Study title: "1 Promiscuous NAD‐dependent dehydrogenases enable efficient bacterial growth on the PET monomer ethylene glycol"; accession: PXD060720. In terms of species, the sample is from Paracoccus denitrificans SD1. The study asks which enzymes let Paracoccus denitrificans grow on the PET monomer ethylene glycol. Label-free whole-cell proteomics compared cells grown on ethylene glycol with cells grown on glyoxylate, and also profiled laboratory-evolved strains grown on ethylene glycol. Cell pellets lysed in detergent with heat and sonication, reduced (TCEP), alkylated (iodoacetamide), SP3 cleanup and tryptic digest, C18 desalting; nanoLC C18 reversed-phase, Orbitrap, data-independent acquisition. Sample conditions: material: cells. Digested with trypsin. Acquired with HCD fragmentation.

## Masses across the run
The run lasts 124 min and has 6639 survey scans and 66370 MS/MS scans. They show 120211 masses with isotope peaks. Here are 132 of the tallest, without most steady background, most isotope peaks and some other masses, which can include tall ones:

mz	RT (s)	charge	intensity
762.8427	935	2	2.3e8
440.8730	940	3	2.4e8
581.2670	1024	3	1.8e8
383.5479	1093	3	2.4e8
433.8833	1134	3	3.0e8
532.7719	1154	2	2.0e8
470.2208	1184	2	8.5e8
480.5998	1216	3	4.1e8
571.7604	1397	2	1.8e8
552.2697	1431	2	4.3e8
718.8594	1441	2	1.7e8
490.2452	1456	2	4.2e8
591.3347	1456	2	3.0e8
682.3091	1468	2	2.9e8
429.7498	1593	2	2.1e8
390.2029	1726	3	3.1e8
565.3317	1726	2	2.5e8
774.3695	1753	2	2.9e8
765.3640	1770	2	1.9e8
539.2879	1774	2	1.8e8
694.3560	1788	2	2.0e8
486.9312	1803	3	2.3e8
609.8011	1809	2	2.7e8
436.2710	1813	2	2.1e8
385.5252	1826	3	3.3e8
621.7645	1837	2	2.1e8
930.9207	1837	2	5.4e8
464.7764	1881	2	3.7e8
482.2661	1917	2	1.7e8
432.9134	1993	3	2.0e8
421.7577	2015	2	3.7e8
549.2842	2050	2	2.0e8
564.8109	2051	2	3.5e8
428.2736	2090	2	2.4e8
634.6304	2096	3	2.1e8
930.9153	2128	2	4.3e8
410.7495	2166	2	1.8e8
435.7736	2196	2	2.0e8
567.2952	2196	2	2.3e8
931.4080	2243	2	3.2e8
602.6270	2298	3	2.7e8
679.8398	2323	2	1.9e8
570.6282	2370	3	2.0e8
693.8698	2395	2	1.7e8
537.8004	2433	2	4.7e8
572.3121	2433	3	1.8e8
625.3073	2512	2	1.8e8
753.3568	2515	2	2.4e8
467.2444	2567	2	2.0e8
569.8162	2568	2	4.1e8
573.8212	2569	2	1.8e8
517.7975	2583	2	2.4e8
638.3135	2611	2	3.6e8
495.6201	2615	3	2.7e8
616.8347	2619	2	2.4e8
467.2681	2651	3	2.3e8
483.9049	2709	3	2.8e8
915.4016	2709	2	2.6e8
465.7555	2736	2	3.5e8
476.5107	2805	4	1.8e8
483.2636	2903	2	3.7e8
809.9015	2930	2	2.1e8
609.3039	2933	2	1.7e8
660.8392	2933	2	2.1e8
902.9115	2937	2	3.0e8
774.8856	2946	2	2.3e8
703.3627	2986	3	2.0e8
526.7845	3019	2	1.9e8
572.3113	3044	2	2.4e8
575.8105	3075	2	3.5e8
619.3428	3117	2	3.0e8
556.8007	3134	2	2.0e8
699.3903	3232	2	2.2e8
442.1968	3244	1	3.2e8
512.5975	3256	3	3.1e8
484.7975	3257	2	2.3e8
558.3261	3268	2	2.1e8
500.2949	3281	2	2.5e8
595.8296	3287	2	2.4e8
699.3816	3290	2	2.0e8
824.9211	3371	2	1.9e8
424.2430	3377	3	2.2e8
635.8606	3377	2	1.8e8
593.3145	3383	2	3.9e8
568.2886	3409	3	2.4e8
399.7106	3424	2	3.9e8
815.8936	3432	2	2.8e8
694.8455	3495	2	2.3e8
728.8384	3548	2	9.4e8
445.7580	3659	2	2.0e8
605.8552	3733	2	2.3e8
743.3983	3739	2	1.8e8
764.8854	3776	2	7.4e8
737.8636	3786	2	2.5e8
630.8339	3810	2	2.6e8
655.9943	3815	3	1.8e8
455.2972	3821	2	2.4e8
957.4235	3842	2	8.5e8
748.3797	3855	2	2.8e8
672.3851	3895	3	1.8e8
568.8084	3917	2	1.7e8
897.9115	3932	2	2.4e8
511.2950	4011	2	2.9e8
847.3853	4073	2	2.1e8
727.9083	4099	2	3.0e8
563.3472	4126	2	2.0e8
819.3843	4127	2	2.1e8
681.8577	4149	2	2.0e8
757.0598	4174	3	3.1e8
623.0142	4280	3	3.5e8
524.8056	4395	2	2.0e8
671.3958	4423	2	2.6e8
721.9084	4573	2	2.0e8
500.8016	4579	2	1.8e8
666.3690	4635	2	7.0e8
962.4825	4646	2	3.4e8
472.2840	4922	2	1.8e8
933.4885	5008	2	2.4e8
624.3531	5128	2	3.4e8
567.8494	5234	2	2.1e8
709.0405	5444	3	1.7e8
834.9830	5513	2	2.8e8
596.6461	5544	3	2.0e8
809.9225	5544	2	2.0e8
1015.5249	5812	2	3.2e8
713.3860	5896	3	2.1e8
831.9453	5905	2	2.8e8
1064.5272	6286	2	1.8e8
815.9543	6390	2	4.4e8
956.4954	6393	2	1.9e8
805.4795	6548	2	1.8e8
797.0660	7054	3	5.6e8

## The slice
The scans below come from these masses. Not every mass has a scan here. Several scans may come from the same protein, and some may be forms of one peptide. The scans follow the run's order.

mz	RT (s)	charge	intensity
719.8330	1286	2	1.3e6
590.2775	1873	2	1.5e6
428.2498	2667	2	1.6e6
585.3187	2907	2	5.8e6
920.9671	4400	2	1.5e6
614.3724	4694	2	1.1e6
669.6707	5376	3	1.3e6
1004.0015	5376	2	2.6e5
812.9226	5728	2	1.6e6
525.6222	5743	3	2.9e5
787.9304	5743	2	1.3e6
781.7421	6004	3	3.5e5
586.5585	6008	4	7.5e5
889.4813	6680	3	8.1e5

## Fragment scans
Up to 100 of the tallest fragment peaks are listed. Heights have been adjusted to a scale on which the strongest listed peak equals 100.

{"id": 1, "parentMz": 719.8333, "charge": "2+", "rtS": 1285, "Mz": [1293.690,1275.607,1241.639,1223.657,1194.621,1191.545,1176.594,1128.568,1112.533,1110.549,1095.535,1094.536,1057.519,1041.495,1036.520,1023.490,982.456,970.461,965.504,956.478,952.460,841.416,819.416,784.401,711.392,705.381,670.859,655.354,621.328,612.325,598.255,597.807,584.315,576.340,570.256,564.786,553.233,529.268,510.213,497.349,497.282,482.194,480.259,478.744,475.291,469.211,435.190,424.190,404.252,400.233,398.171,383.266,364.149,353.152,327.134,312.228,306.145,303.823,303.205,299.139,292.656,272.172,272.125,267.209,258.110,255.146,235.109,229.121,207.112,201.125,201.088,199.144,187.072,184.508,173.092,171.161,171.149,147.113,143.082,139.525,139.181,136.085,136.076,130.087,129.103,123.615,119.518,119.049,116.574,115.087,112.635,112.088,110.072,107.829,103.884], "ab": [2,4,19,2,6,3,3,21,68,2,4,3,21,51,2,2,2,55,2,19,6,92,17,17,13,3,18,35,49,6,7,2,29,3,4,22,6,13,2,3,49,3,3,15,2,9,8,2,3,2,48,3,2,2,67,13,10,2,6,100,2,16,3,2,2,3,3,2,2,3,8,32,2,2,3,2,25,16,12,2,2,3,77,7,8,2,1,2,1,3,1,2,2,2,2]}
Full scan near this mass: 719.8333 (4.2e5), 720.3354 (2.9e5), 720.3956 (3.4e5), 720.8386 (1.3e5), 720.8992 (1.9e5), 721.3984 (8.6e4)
Sequence: YYAAEGEASPGAPR
Posterior probability: 99%
Protein: Bifunctional protein PutA (Pden_0943, A1B0L0)
Peak annotations:
imm. R-NH3 112.09
int AA-CO 115.09
imm. Y 136.08
int AA 143.08
int AE-CO 173.09
int EG 187.07
int AE 201.09
int YA-CO 207.11
int YA 235.11
y2-NH3 255.15
int AEG 258.11
int AAE 272.13
y2 272.17
a2 299.14
int YAA 306.15
b2 327.13
b3 398.17
y4 400.23
int YAAE 435.19
b4 469.21
y5-NH3 480.26
y5 497.28
a5 570.26
y6 584.32
b5 598.26
y7 655.35
y8 784.40
y9 841.42
y10-H2O 952.46
y10 970.46
y11-H2O 1023.49
y11 1041.50
y12-H2O 1094.54
y12-H2O+i 1095.54
y12 1112.53
y13 1275.61
Probably co-isolated: VVLATHNETATGVK (2+, m/z 720.39): y1 147.11, b2 199.14, y3 303.21, b3 312.23, b4 383.27, y4 404.25, y5 475.29, y7 705.38, y8 819.42, y9 956.48, b9 965.50, y11 1128.57

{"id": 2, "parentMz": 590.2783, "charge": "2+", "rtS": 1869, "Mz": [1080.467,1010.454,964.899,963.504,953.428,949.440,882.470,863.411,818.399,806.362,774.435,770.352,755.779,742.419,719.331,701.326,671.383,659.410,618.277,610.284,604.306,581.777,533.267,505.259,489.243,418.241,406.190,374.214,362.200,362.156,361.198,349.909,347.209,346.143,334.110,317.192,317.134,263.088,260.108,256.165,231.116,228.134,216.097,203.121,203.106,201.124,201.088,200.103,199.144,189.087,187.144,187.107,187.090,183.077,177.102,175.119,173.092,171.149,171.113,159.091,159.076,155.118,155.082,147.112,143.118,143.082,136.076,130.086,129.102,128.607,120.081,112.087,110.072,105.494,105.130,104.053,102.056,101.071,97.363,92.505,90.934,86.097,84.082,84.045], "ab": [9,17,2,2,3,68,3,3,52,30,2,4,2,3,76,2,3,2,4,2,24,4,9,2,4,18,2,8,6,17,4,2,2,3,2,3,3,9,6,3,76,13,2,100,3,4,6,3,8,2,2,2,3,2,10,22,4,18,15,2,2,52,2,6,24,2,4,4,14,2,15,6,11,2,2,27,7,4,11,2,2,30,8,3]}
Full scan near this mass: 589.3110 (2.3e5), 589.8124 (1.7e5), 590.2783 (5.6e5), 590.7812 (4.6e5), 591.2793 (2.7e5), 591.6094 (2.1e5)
Sequence: VMMVDADTAAR
Posterior probability: 99%
Protein: Bifunctional protein PutA (Pden_0943, A1B0L0)
Peak annotations:
imm. M 104.05
imm. R-NH3 112.09
int AA 143.08
int TA-H2O 155.08
int TA 173.09
y1 175.12
a2 203.12
b2 231.12
int MM 263.09
y3 317.19
int MVD 346.14
b3 362.16
y4 418.24
y5 533.27
y6 604.31
y7-H2O 701.33
y7 719.33
y8 818.40
y9 949.44

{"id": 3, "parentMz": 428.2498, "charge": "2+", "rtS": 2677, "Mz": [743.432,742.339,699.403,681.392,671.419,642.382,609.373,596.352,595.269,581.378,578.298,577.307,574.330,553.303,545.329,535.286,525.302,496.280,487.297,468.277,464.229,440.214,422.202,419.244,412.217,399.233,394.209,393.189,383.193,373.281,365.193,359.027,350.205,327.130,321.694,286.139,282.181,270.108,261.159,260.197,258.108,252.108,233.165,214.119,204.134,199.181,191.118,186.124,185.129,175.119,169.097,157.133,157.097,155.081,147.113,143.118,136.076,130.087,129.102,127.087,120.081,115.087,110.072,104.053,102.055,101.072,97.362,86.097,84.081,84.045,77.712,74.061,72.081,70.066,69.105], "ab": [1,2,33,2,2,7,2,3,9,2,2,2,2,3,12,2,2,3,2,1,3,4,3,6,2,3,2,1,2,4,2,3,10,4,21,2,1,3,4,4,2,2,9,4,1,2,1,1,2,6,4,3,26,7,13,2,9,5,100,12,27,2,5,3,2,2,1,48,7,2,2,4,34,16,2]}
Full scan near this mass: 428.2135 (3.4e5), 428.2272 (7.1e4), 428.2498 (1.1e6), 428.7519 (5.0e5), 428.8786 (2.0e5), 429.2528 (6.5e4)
Sequence: GVGPGDLLK
Posterior probability: 99%
Protein: SH3, type 3 domain protein (Pden_0114, A1AY87)
Peak annotations:
imm. P 70.07
imm. V 72.08
imm. K-NH3 84.08
imm. L/I 86.10
int GP-CO 127.09
a2 129.10
y1-NH3 130.09
y1 147.11
int GP 155.08
b2 157.10
a3 186.12
b3 214.12
y2 260.20
int PGD 270.11
int GDL 286.14
y6²⁺ 321.69
int GPGD 327.13
y7²⁺ 350.21
y3 373.28
int PGDL 383.19
precursor-H2O²⁺ 419.24
int PGDLL 496.28
y5 545.33
b7-H2O 578.30
y6 642.38
y7-H2O 681.39
y7 699.40

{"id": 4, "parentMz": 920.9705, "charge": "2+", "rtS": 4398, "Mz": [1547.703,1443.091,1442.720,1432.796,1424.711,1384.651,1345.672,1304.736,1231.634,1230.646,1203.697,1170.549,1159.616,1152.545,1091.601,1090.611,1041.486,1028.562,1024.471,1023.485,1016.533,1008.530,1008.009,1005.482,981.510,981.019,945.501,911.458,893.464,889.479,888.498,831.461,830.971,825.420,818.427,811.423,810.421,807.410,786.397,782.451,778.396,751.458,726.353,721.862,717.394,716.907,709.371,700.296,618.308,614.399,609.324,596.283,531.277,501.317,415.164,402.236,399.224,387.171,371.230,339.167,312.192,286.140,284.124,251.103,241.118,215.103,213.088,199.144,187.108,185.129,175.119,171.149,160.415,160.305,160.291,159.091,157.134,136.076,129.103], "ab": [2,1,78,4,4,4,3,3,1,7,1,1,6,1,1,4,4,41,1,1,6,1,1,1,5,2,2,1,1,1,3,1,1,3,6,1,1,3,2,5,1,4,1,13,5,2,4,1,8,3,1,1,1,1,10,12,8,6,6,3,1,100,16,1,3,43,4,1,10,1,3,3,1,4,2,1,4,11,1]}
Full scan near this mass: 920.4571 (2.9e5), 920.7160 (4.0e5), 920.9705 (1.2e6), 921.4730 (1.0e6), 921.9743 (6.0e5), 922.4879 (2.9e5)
Sequence: DVAIPDAMPLTVSEPTGK
Posterior probability: 99%
Protein: Bifunctional protein PutA (Pden_0943, A1B0L0)
Peak annotations:
y1-H2O 129.10
int AI-CO 157.13
int AI 185.13
a2 187.11
int PD 213.09
b2 215.10
int PDA 284.12
b3 286.14
int PLT 312.19
a4 371.23
b4 399.22
y4 402.24
int PDAM 415.16
y5 531.28
y6 618.31
y14²⁺ 721.86
y8 818.43
y10 1028.56
y11 1159.62
y12 1230.65
y13 1345.67
y14-H2O 1424.71
y14 1442.72

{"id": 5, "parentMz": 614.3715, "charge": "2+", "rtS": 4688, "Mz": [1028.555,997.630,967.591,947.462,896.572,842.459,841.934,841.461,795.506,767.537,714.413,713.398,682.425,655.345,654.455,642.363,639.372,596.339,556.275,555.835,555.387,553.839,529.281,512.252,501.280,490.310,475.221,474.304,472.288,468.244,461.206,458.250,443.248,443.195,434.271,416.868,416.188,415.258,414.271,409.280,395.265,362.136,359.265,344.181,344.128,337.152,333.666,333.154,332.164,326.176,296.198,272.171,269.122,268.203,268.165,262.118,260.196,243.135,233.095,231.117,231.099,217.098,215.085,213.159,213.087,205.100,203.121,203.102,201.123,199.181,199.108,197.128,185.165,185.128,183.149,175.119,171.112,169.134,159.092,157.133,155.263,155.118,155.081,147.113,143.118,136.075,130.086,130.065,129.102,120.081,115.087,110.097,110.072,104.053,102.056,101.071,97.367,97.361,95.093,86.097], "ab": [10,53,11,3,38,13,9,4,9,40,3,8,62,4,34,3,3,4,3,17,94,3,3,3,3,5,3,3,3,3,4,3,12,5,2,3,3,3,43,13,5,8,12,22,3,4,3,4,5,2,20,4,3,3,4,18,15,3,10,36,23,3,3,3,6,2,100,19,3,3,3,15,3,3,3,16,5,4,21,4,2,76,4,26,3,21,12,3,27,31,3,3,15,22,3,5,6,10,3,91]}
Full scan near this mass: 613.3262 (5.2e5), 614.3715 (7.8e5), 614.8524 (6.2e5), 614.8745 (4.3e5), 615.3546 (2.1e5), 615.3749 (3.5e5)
Sequence: VMTELVPVVLK
Posterior probability: 99%
Protein: Bifunctional protein PutA (Pden_0943, A1B0L0)
Peak annotations:
imm. L/I 86.10
imm. E 102.06
imm. M 104.05
y1-H2O 129.10
y1-NH3 130.09
y1 147.11
int VP-CO 169.13
int LV-CO 185.17
int VP 197.13
int TE-CO 203.10
a2 203.12
int MT-CO 205.10
int TE-H2O 213.09
int LV 213.16
int MT-H2O 215.09
int TE 231.10
b2 231.12
int MT 233.10
int EL 243.14
y2 260.20
int VPV 296.20
b3 332.16
int MTE-H2O 344.13
int TEL 344.18
y3 359.27
int MTE 362.14
int VPVV 395.27
int LVPV 409.28
b4-H2O 443.20
int TELV 443.25
b4 461.21
int MTEL 475.22
y9-H2O²⁺ 490.31
y5 555.39
y10-H2O²⁺ 555.84
b5-H2O 556.28
y6 654.46
b6-H2O 655.35
y7 767.54
y9 997.63
Probably co-isolated: FNATLPLPSLR (2+, m/z 614.85): y1 175.12, b2 262.12, b3 333.15, y4 472.29, y6 682.43, y7 795.51, y9 967.59

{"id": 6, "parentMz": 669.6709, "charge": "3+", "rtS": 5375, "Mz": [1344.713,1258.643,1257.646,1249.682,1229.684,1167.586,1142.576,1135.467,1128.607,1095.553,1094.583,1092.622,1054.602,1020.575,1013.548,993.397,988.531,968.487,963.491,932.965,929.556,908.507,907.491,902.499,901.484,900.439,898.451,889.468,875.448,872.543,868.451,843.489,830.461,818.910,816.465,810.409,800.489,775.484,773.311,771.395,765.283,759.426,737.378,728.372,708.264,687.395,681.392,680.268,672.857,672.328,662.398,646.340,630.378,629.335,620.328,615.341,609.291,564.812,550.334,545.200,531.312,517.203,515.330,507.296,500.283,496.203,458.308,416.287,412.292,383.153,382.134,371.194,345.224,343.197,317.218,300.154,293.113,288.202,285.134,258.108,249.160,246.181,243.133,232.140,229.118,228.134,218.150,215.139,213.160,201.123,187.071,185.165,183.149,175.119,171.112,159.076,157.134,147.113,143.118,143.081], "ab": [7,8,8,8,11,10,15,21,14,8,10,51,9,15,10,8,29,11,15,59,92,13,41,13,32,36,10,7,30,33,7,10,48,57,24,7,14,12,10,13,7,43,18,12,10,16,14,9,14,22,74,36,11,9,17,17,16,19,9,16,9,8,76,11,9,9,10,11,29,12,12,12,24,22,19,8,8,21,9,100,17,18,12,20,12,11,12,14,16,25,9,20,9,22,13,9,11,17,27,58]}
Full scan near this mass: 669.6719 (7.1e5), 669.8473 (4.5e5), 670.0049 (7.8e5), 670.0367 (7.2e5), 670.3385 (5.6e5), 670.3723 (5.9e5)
Sequence: AADLYEDHYGPIFGILGR
Posterior probability: 99%
Protein: Bifunctional protein PutA (Pden_0943, A1B0L0)
Peak annotations:
b2 143.08
int GI-CO 143.12
int AD-CO 159.08
int GI 171.11
y1 175.12
int AD 187.07
int DL-CO 201.12
int DL 229.12
y2 232.14
b3 258.11
int YE 293.11
int ADL 300.15
a4 343.20
y3 345.22
b4 371.19
int EDH 382.13
y4 458.31
y5 515.33
int YEDH 545.20
y11²⁺ 615.34
y6 662.40
y12²⁺ 672.86
y13-H2O²⁺ 728.37
y13²⁺ 737.38
y7 775.48
y14²⁺ 818.91
y8 872.54
y15²⁺ 875.45
y9 929.56
y16²⁺ 932.97
y17²⁺ 968.49
y10 1092.62
b10 1135.47
y11 1229.68
y12 1344.71
Probably co-isolated: KLGLPDGPELSAAIDDVVAK (3+, m/z 670.04): y1 147.11, y2 218.15, y3 317.22, b4 412.29, y4 416.29, y5 531.31, y6 646.34, b7 681.39, y7 759.43, y8 830.46, b9 907.49, y10 988.53, b10 1020.58, b13 1249.68

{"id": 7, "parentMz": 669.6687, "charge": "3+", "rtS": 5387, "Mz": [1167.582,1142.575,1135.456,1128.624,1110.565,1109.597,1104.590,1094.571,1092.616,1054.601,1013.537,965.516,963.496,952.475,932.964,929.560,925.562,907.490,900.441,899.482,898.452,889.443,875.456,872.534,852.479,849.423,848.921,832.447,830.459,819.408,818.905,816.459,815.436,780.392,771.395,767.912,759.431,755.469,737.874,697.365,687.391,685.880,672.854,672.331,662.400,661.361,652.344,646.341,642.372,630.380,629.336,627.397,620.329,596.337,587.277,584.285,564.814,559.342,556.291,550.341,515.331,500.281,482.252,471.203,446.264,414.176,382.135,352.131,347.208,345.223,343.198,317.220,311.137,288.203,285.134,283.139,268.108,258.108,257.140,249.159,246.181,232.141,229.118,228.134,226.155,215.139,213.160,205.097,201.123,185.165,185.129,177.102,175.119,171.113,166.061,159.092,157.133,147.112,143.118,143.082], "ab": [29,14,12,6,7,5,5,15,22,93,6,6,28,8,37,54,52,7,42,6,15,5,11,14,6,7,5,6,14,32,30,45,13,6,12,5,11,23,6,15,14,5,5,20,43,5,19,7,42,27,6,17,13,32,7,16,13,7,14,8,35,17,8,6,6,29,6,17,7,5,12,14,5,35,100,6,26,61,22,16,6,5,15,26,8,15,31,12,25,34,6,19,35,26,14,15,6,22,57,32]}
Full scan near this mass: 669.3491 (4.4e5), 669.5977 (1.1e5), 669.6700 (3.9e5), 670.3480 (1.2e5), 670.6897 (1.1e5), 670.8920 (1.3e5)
Same precursor as scan 6 and at about the same time. Recurring here: scan 6's y6, y8, y9, y10, y12²⁺, y14²⁺, y15²⁺ and y16²⁺.
Sequence: AADLYEDHYGPIFGILGR
Posterior probability: 99%
Protein: Bifunctional protein PutA (Pden_0943, A1B0L0)
Peak annotations:
b2 143.08
y1 175.12
y2 232.14
b3 258.11
y3 345.22
int EDH 382.14
y5 515.33
y6 662.40
y12²⁺ 672.85
y14²⁺ 818.91
y14²⁺+i 819.41
y8 872.53
y15²⁺ 875.46
y9 929.56
y16²⁺ 932.96
y10 1092.62
b10 1135.46
Probably co-isolated: GIGFM(ox)WALEAVK (2+, m/z 669.35): y1 147.11, b2 171.11, b3 228.13, y2 246.18, y3 317.22, y4 446.26, y5 559.34, y6 630.38, y7 816.46, y8 963.50, y9 1110.57, y10 1167.58

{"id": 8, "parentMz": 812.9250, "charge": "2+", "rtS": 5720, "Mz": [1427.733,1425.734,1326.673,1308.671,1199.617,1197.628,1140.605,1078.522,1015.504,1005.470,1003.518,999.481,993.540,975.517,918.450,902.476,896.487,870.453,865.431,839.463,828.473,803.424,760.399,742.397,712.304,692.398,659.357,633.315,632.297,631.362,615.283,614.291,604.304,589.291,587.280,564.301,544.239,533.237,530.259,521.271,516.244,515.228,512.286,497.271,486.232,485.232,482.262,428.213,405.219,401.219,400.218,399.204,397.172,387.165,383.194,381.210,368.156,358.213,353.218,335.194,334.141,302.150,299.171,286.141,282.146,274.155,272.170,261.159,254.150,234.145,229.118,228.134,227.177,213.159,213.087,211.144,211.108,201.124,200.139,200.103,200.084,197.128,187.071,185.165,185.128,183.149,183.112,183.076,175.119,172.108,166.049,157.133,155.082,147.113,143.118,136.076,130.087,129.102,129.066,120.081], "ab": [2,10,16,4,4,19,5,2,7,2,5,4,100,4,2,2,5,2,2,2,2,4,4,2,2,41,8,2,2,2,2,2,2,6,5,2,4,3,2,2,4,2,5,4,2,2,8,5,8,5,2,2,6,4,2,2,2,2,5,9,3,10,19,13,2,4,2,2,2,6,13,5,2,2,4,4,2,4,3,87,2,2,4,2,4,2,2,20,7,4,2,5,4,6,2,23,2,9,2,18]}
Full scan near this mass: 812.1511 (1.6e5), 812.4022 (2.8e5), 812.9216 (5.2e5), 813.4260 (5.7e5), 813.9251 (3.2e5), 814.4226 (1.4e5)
Sequence: AQVEGFPGFPLFTSK
Posterior probability: 99%
Protein: Bifunctional protein PutA (Pden_0943, A1B0L0)
Peak annotations:
imm. F 120.08
y1-H2O 129.10
y1-NH3 130.09
y1 147.11
int PG 155.08
a2 172.11
b2-NH3 183.08
int PL-CO 183.15
int EG 187.07
b2 200.10
int QV-CO 200.14
int VE-CO 201.12
int VE-H2O 211.11
int PL 211.14
int QV 228.13
int VE 229.12
y2 234.15
int LF 261.16
b3-NH3 282.15
int VEG 286.14
b3 299.17
int GFP 302.15
int EGF 334.14
y3 335.19
int FPL 358.21
int PGFP 399.20
a4 400.22
b4 428.21
y4 482.26
b5 485.23
y9²⁺ 497.27
int PGFPL 512.29
a6 604.30
b6-H2O 614.29
b6-NH3 615.28
b6 632.30
int PGFPLF 659.36
y6 692.40
y7 839.46
y8 896.49
y9 993.54
y10 1140.61
y11 1197.63
y12-H2O 1308.67
y12 1326.67
y13 1425.73
Probably co-isolated: AIVNPTMFELYGYAPGSYSGNPDLTPETSR (4+, m/z 812.64): y1 175.12, b2 185.13, y5 589.29, y7 803.42, y8 918.45, y9 1015.50

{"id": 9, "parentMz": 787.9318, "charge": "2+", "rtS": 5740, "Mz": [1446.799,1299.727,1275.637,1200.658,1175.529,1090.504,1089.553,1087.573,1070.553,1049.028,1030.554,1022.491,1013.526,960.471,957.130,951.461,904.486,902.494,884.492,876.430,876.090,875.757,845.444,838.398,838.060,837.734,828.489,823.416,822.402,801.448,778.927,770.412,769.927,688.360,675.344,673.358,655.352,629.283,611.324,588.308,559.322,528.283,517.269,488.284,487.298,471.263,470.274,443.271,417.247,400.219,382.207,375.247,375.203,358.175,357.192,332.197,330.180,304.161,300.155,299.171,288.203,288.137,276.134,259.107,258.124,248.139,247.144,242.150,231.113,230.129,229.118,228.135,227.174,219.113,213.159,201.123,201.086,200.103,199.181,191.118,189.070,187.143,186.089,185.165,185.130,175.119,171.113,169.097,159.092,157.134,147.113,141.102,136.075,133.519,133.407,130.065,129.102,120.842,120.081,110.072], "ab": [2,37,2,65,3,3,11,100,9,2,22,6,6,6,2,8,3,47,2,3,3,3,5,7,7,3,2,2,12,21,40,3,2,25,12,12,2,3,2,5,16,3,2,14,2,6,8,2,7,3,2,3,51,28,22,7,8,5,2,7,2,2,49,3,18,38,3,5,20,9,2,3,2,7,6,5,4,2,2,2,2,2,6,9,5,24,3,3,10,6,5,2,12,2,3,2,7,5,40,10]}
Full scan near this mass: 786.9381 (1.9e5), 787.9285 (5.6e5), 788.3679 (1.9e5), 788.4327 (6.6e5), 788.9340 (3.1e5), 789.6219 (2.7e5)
Sequence: QFVLGQTIEAALER
Posterior probability: 99%
Protein: Bifunctional protein PutA (Pden_0943, A1B0L0)
Peak annotations:
imm. F 120.08
int AL-CO 157.13
int LG 171.11
y1 175.12
int AL 185.13
int VL-CO 185.17
int GQ 186.09
int EA 201.09
int VL 213.16
int FV 247.14
a2 248.14
b2-H2O 258.12
b2-NH3 259.11
b2 276.13
int LGQ 299.17
y2 304.16
b3-H2O 357.19
b3-NH3 358.18
b3 375.20
y3-NH3 400.22
y3 417.25
b4-H2O 470.27
b4-NH3 471.26
b4 488.28
b5-NH3 528.28
y5 559.32
b6-H2O 655.35
b6 673.36
y6 688.36
precursor-H2O²⁺ 778.93
y7 801.45
y8-H2O 884.49
y8 902.49
y9-NH3 1013.53
y9 1030.55
b10-NH3 1070.55
b10 1087.57
y11 1200.66
y12 1299.73
y13 1446.80

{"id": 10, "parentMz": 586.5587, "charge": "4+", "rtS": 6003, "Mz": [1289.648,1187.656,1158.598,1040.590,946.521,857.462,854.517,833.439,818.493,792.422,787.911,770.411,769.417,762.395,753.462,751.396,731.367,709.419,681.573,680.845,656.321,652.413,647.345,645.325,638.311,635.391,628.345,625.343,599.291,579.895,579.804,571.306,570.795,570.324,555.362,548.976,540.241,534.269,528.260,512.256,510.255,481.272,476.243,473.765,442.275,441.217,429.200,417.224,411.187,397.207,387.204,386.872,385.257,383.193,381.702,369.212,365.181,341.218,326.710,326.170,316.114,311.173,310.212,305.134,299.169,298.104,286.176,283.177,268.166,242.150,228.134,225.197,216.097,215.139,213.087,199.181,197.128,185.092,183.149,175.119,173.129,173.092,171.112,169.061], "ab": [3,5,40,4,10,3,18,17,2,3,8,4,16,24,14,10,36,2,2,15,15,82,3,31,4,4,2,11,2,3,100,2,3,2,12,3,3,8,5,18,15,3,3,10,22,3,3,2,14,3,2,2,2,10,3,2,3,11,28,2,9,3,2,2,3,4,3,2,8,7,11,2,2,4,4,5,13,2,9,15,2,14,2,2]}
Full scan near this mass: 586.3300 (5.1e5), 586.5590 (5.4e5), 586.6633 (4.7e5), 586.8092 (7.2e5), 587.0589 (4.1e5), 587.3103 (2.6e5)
Sequence: EGEIVQLITAMPDLAHIAHER
Posterior probability: 99%
Protein: Bifunctional protein PutA (Pden_0943, A1B0L0)
Peak annotations:
b2-H2O 169.06
int TA 173.09
y1 175.12
int PD-CO 185.09
int IT-H2O 197.13
int PD 213.09
int IT 215.14
int VQ 228.13
int ITA-H2O 268.17
int ITA 286.18
b3-H2O 298.10
b3 316.11
int PDL 326.17
int IVQ 341.22
y6²⁺ 381.70
y10³⁺ 386.87
y10³⁺+i 387.20
int PDLA 397.21
b4-H2O 411.19
y7²⁺ 417.22
b4 429.20
y3 441.22
y8²⁺ 473.77
b5-H2O 510.26
y4 512.26
b5 528.26
int PDLAH 534.27
y10-H2O²⁺ 570.80
y10²⁺ 579.80
y5 625.34
b6-H2O 638.31
y11²⁺ 645.33
b6 656.32
y12²⁺ 680.85
y13²⁺ 731.37
b7-H2O 751.40
y6 762.40
b7 769.42
y14²⁺ 787.91
y7 833.44
y8 946.52
y10 1158.60
y11 1289.65
Probably co-isolated: AAVGASIFWTTPIGPLR (3+, m/z 586.33): b3 242.15, y3 385.26, y4 442.28, y5 555.36, b7 570.32, y6 652.41, y7 753.46, y9 1040.59, y10 1187.66

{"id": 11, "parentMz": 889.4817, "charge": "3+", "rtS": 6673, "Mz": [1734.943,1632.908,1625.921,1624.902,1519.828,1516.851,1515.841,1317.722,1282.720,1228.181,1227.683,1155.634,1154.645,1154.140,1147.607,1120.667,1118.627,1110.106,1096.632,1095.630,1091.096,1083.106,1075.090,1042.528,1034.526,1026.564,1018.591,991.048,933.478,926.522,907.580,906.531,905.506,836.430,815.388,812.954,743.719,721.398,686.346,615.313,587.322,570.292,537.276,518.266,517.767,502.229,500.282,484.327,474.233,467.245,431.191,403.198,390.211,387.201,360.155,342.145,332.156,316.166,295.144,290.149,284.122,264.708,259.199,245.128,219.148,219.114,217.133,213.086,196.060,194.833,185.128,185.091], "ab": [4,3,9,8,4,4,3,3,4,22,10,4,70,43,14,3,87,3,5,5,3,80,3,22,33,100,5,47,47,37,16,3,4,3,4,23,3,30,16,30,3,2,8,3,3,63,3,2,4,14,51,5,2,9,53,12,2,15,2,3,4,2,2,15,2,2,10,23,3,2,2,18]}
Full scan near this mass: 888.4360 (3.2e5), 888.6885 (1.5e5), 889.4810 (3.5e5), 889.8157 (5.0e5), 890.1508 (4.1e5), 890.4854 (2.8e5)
Sequence: DPFAALAEARPPLGLITPDALFGASR
Posterior probability: 99%
Protein: Bifunctional protein PutA (Pden_0943, A1B0L0)
Peak annotations:
a2 185.09
int AL 185.13
b2 213.09
int FA 219.11
y2-NH3 245.13
int PDA 284.12
int FAA 290.15
y3-NH3 316.17
a3 332.16
b3-H2O 342.15
b3 360.16
int PFAA 387.20
y4 390.21
a4 403.20
b4 431.19
y9²⁺ 467.25
a5 474.23
b5 502.23
y10²⁺ 517.77
y10²⁺+i 518.27
y5 537.28
b11²⁺ 570.29
a6 587.32
b6 615.31
b7 686.35
y7 721.40
y16²⁺ 812.95
b8 815.39
y8 836.43
y18²⁺ 926.52
y9 933.48
y19²⁺ 991.05
y20²⁺ 1026.56
y10 1034.53
b10 1042.53
y21²⁺ 1083.11
y22-NH3²⁺ 1110.11
y22²⁺ 1118.63
y11 1147.61
y23²⁺ 1154.14
y23²⁺+i 1154.65
y24²⁺ 1227.68
y24²⁺+i 1228.18
y13 1317.72
b15 1519.83
y16 1624.90
b16 1632.91

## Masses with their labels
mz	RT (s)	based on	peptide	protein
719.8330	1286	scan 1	YYAAEGEASPGAPR	Bifunctional protein PutA (A1B0L0)
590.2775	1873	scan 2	VMMVDADTAAR	Bifunctional protein PutA (A1B0L0)
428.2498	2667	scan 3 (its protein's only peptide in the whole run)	GVGPGDLLK	SH3, type 3 domain protein (A1AY87) (rests on one peptide)
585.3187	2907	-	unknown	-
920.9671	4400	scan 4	DVAIPDAMPLTVSEPTGK	Bifunctional protein PutA (A1B0L0)
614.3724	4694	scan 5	VMTELVPVVLK	Bifunctional protein PutA (A1B0L0)
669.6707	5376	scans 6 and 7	AADLYEDHYGPIFGILGR	Bifunctional protein PutA (A1B0L0)
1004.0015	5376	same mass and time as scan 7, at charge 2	AADLYEDHYGPIFGILGR	Bifunctional protein PutA (A1B0L0)
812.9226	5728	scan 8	AQVEGFPGFPLFTSK	Bifunctional protein PutA (A1B0L0)
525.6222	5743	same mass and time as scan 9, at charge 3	QFVLGQTIEAALER	Bifunctional protein PutA (A1B0L0)
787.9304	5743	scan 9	QFVLGQTIEAALER	Bifunctional protein PutA (A1B0L0)
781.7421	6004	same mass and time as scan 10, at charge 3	EGEIVQLITAMPDLAHIAHER	Bifunctional protein PutA (A1B0L0)
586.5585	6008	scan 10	EGEIVQLITAMPDLAHIAHER	Bifunctional protein PutA (A1B0L0)
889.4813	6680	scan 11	DPFAALAEARPPLGLITPDALFGASR	Bifunctional protein PutA (A1B0L0)

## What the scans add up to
- Scans 1, 2, 4, 5, 6, 7, 8, 9, 10 and 11: 9 peptides of Bifunctional protein PutA (Pden_0943, A1B0L0). These scans cover residues 172-185, 259-269, 359-373, 488-513, 535-552, 568-578, 600-617, 639-652 and 1101-1121 of its 1139 residues.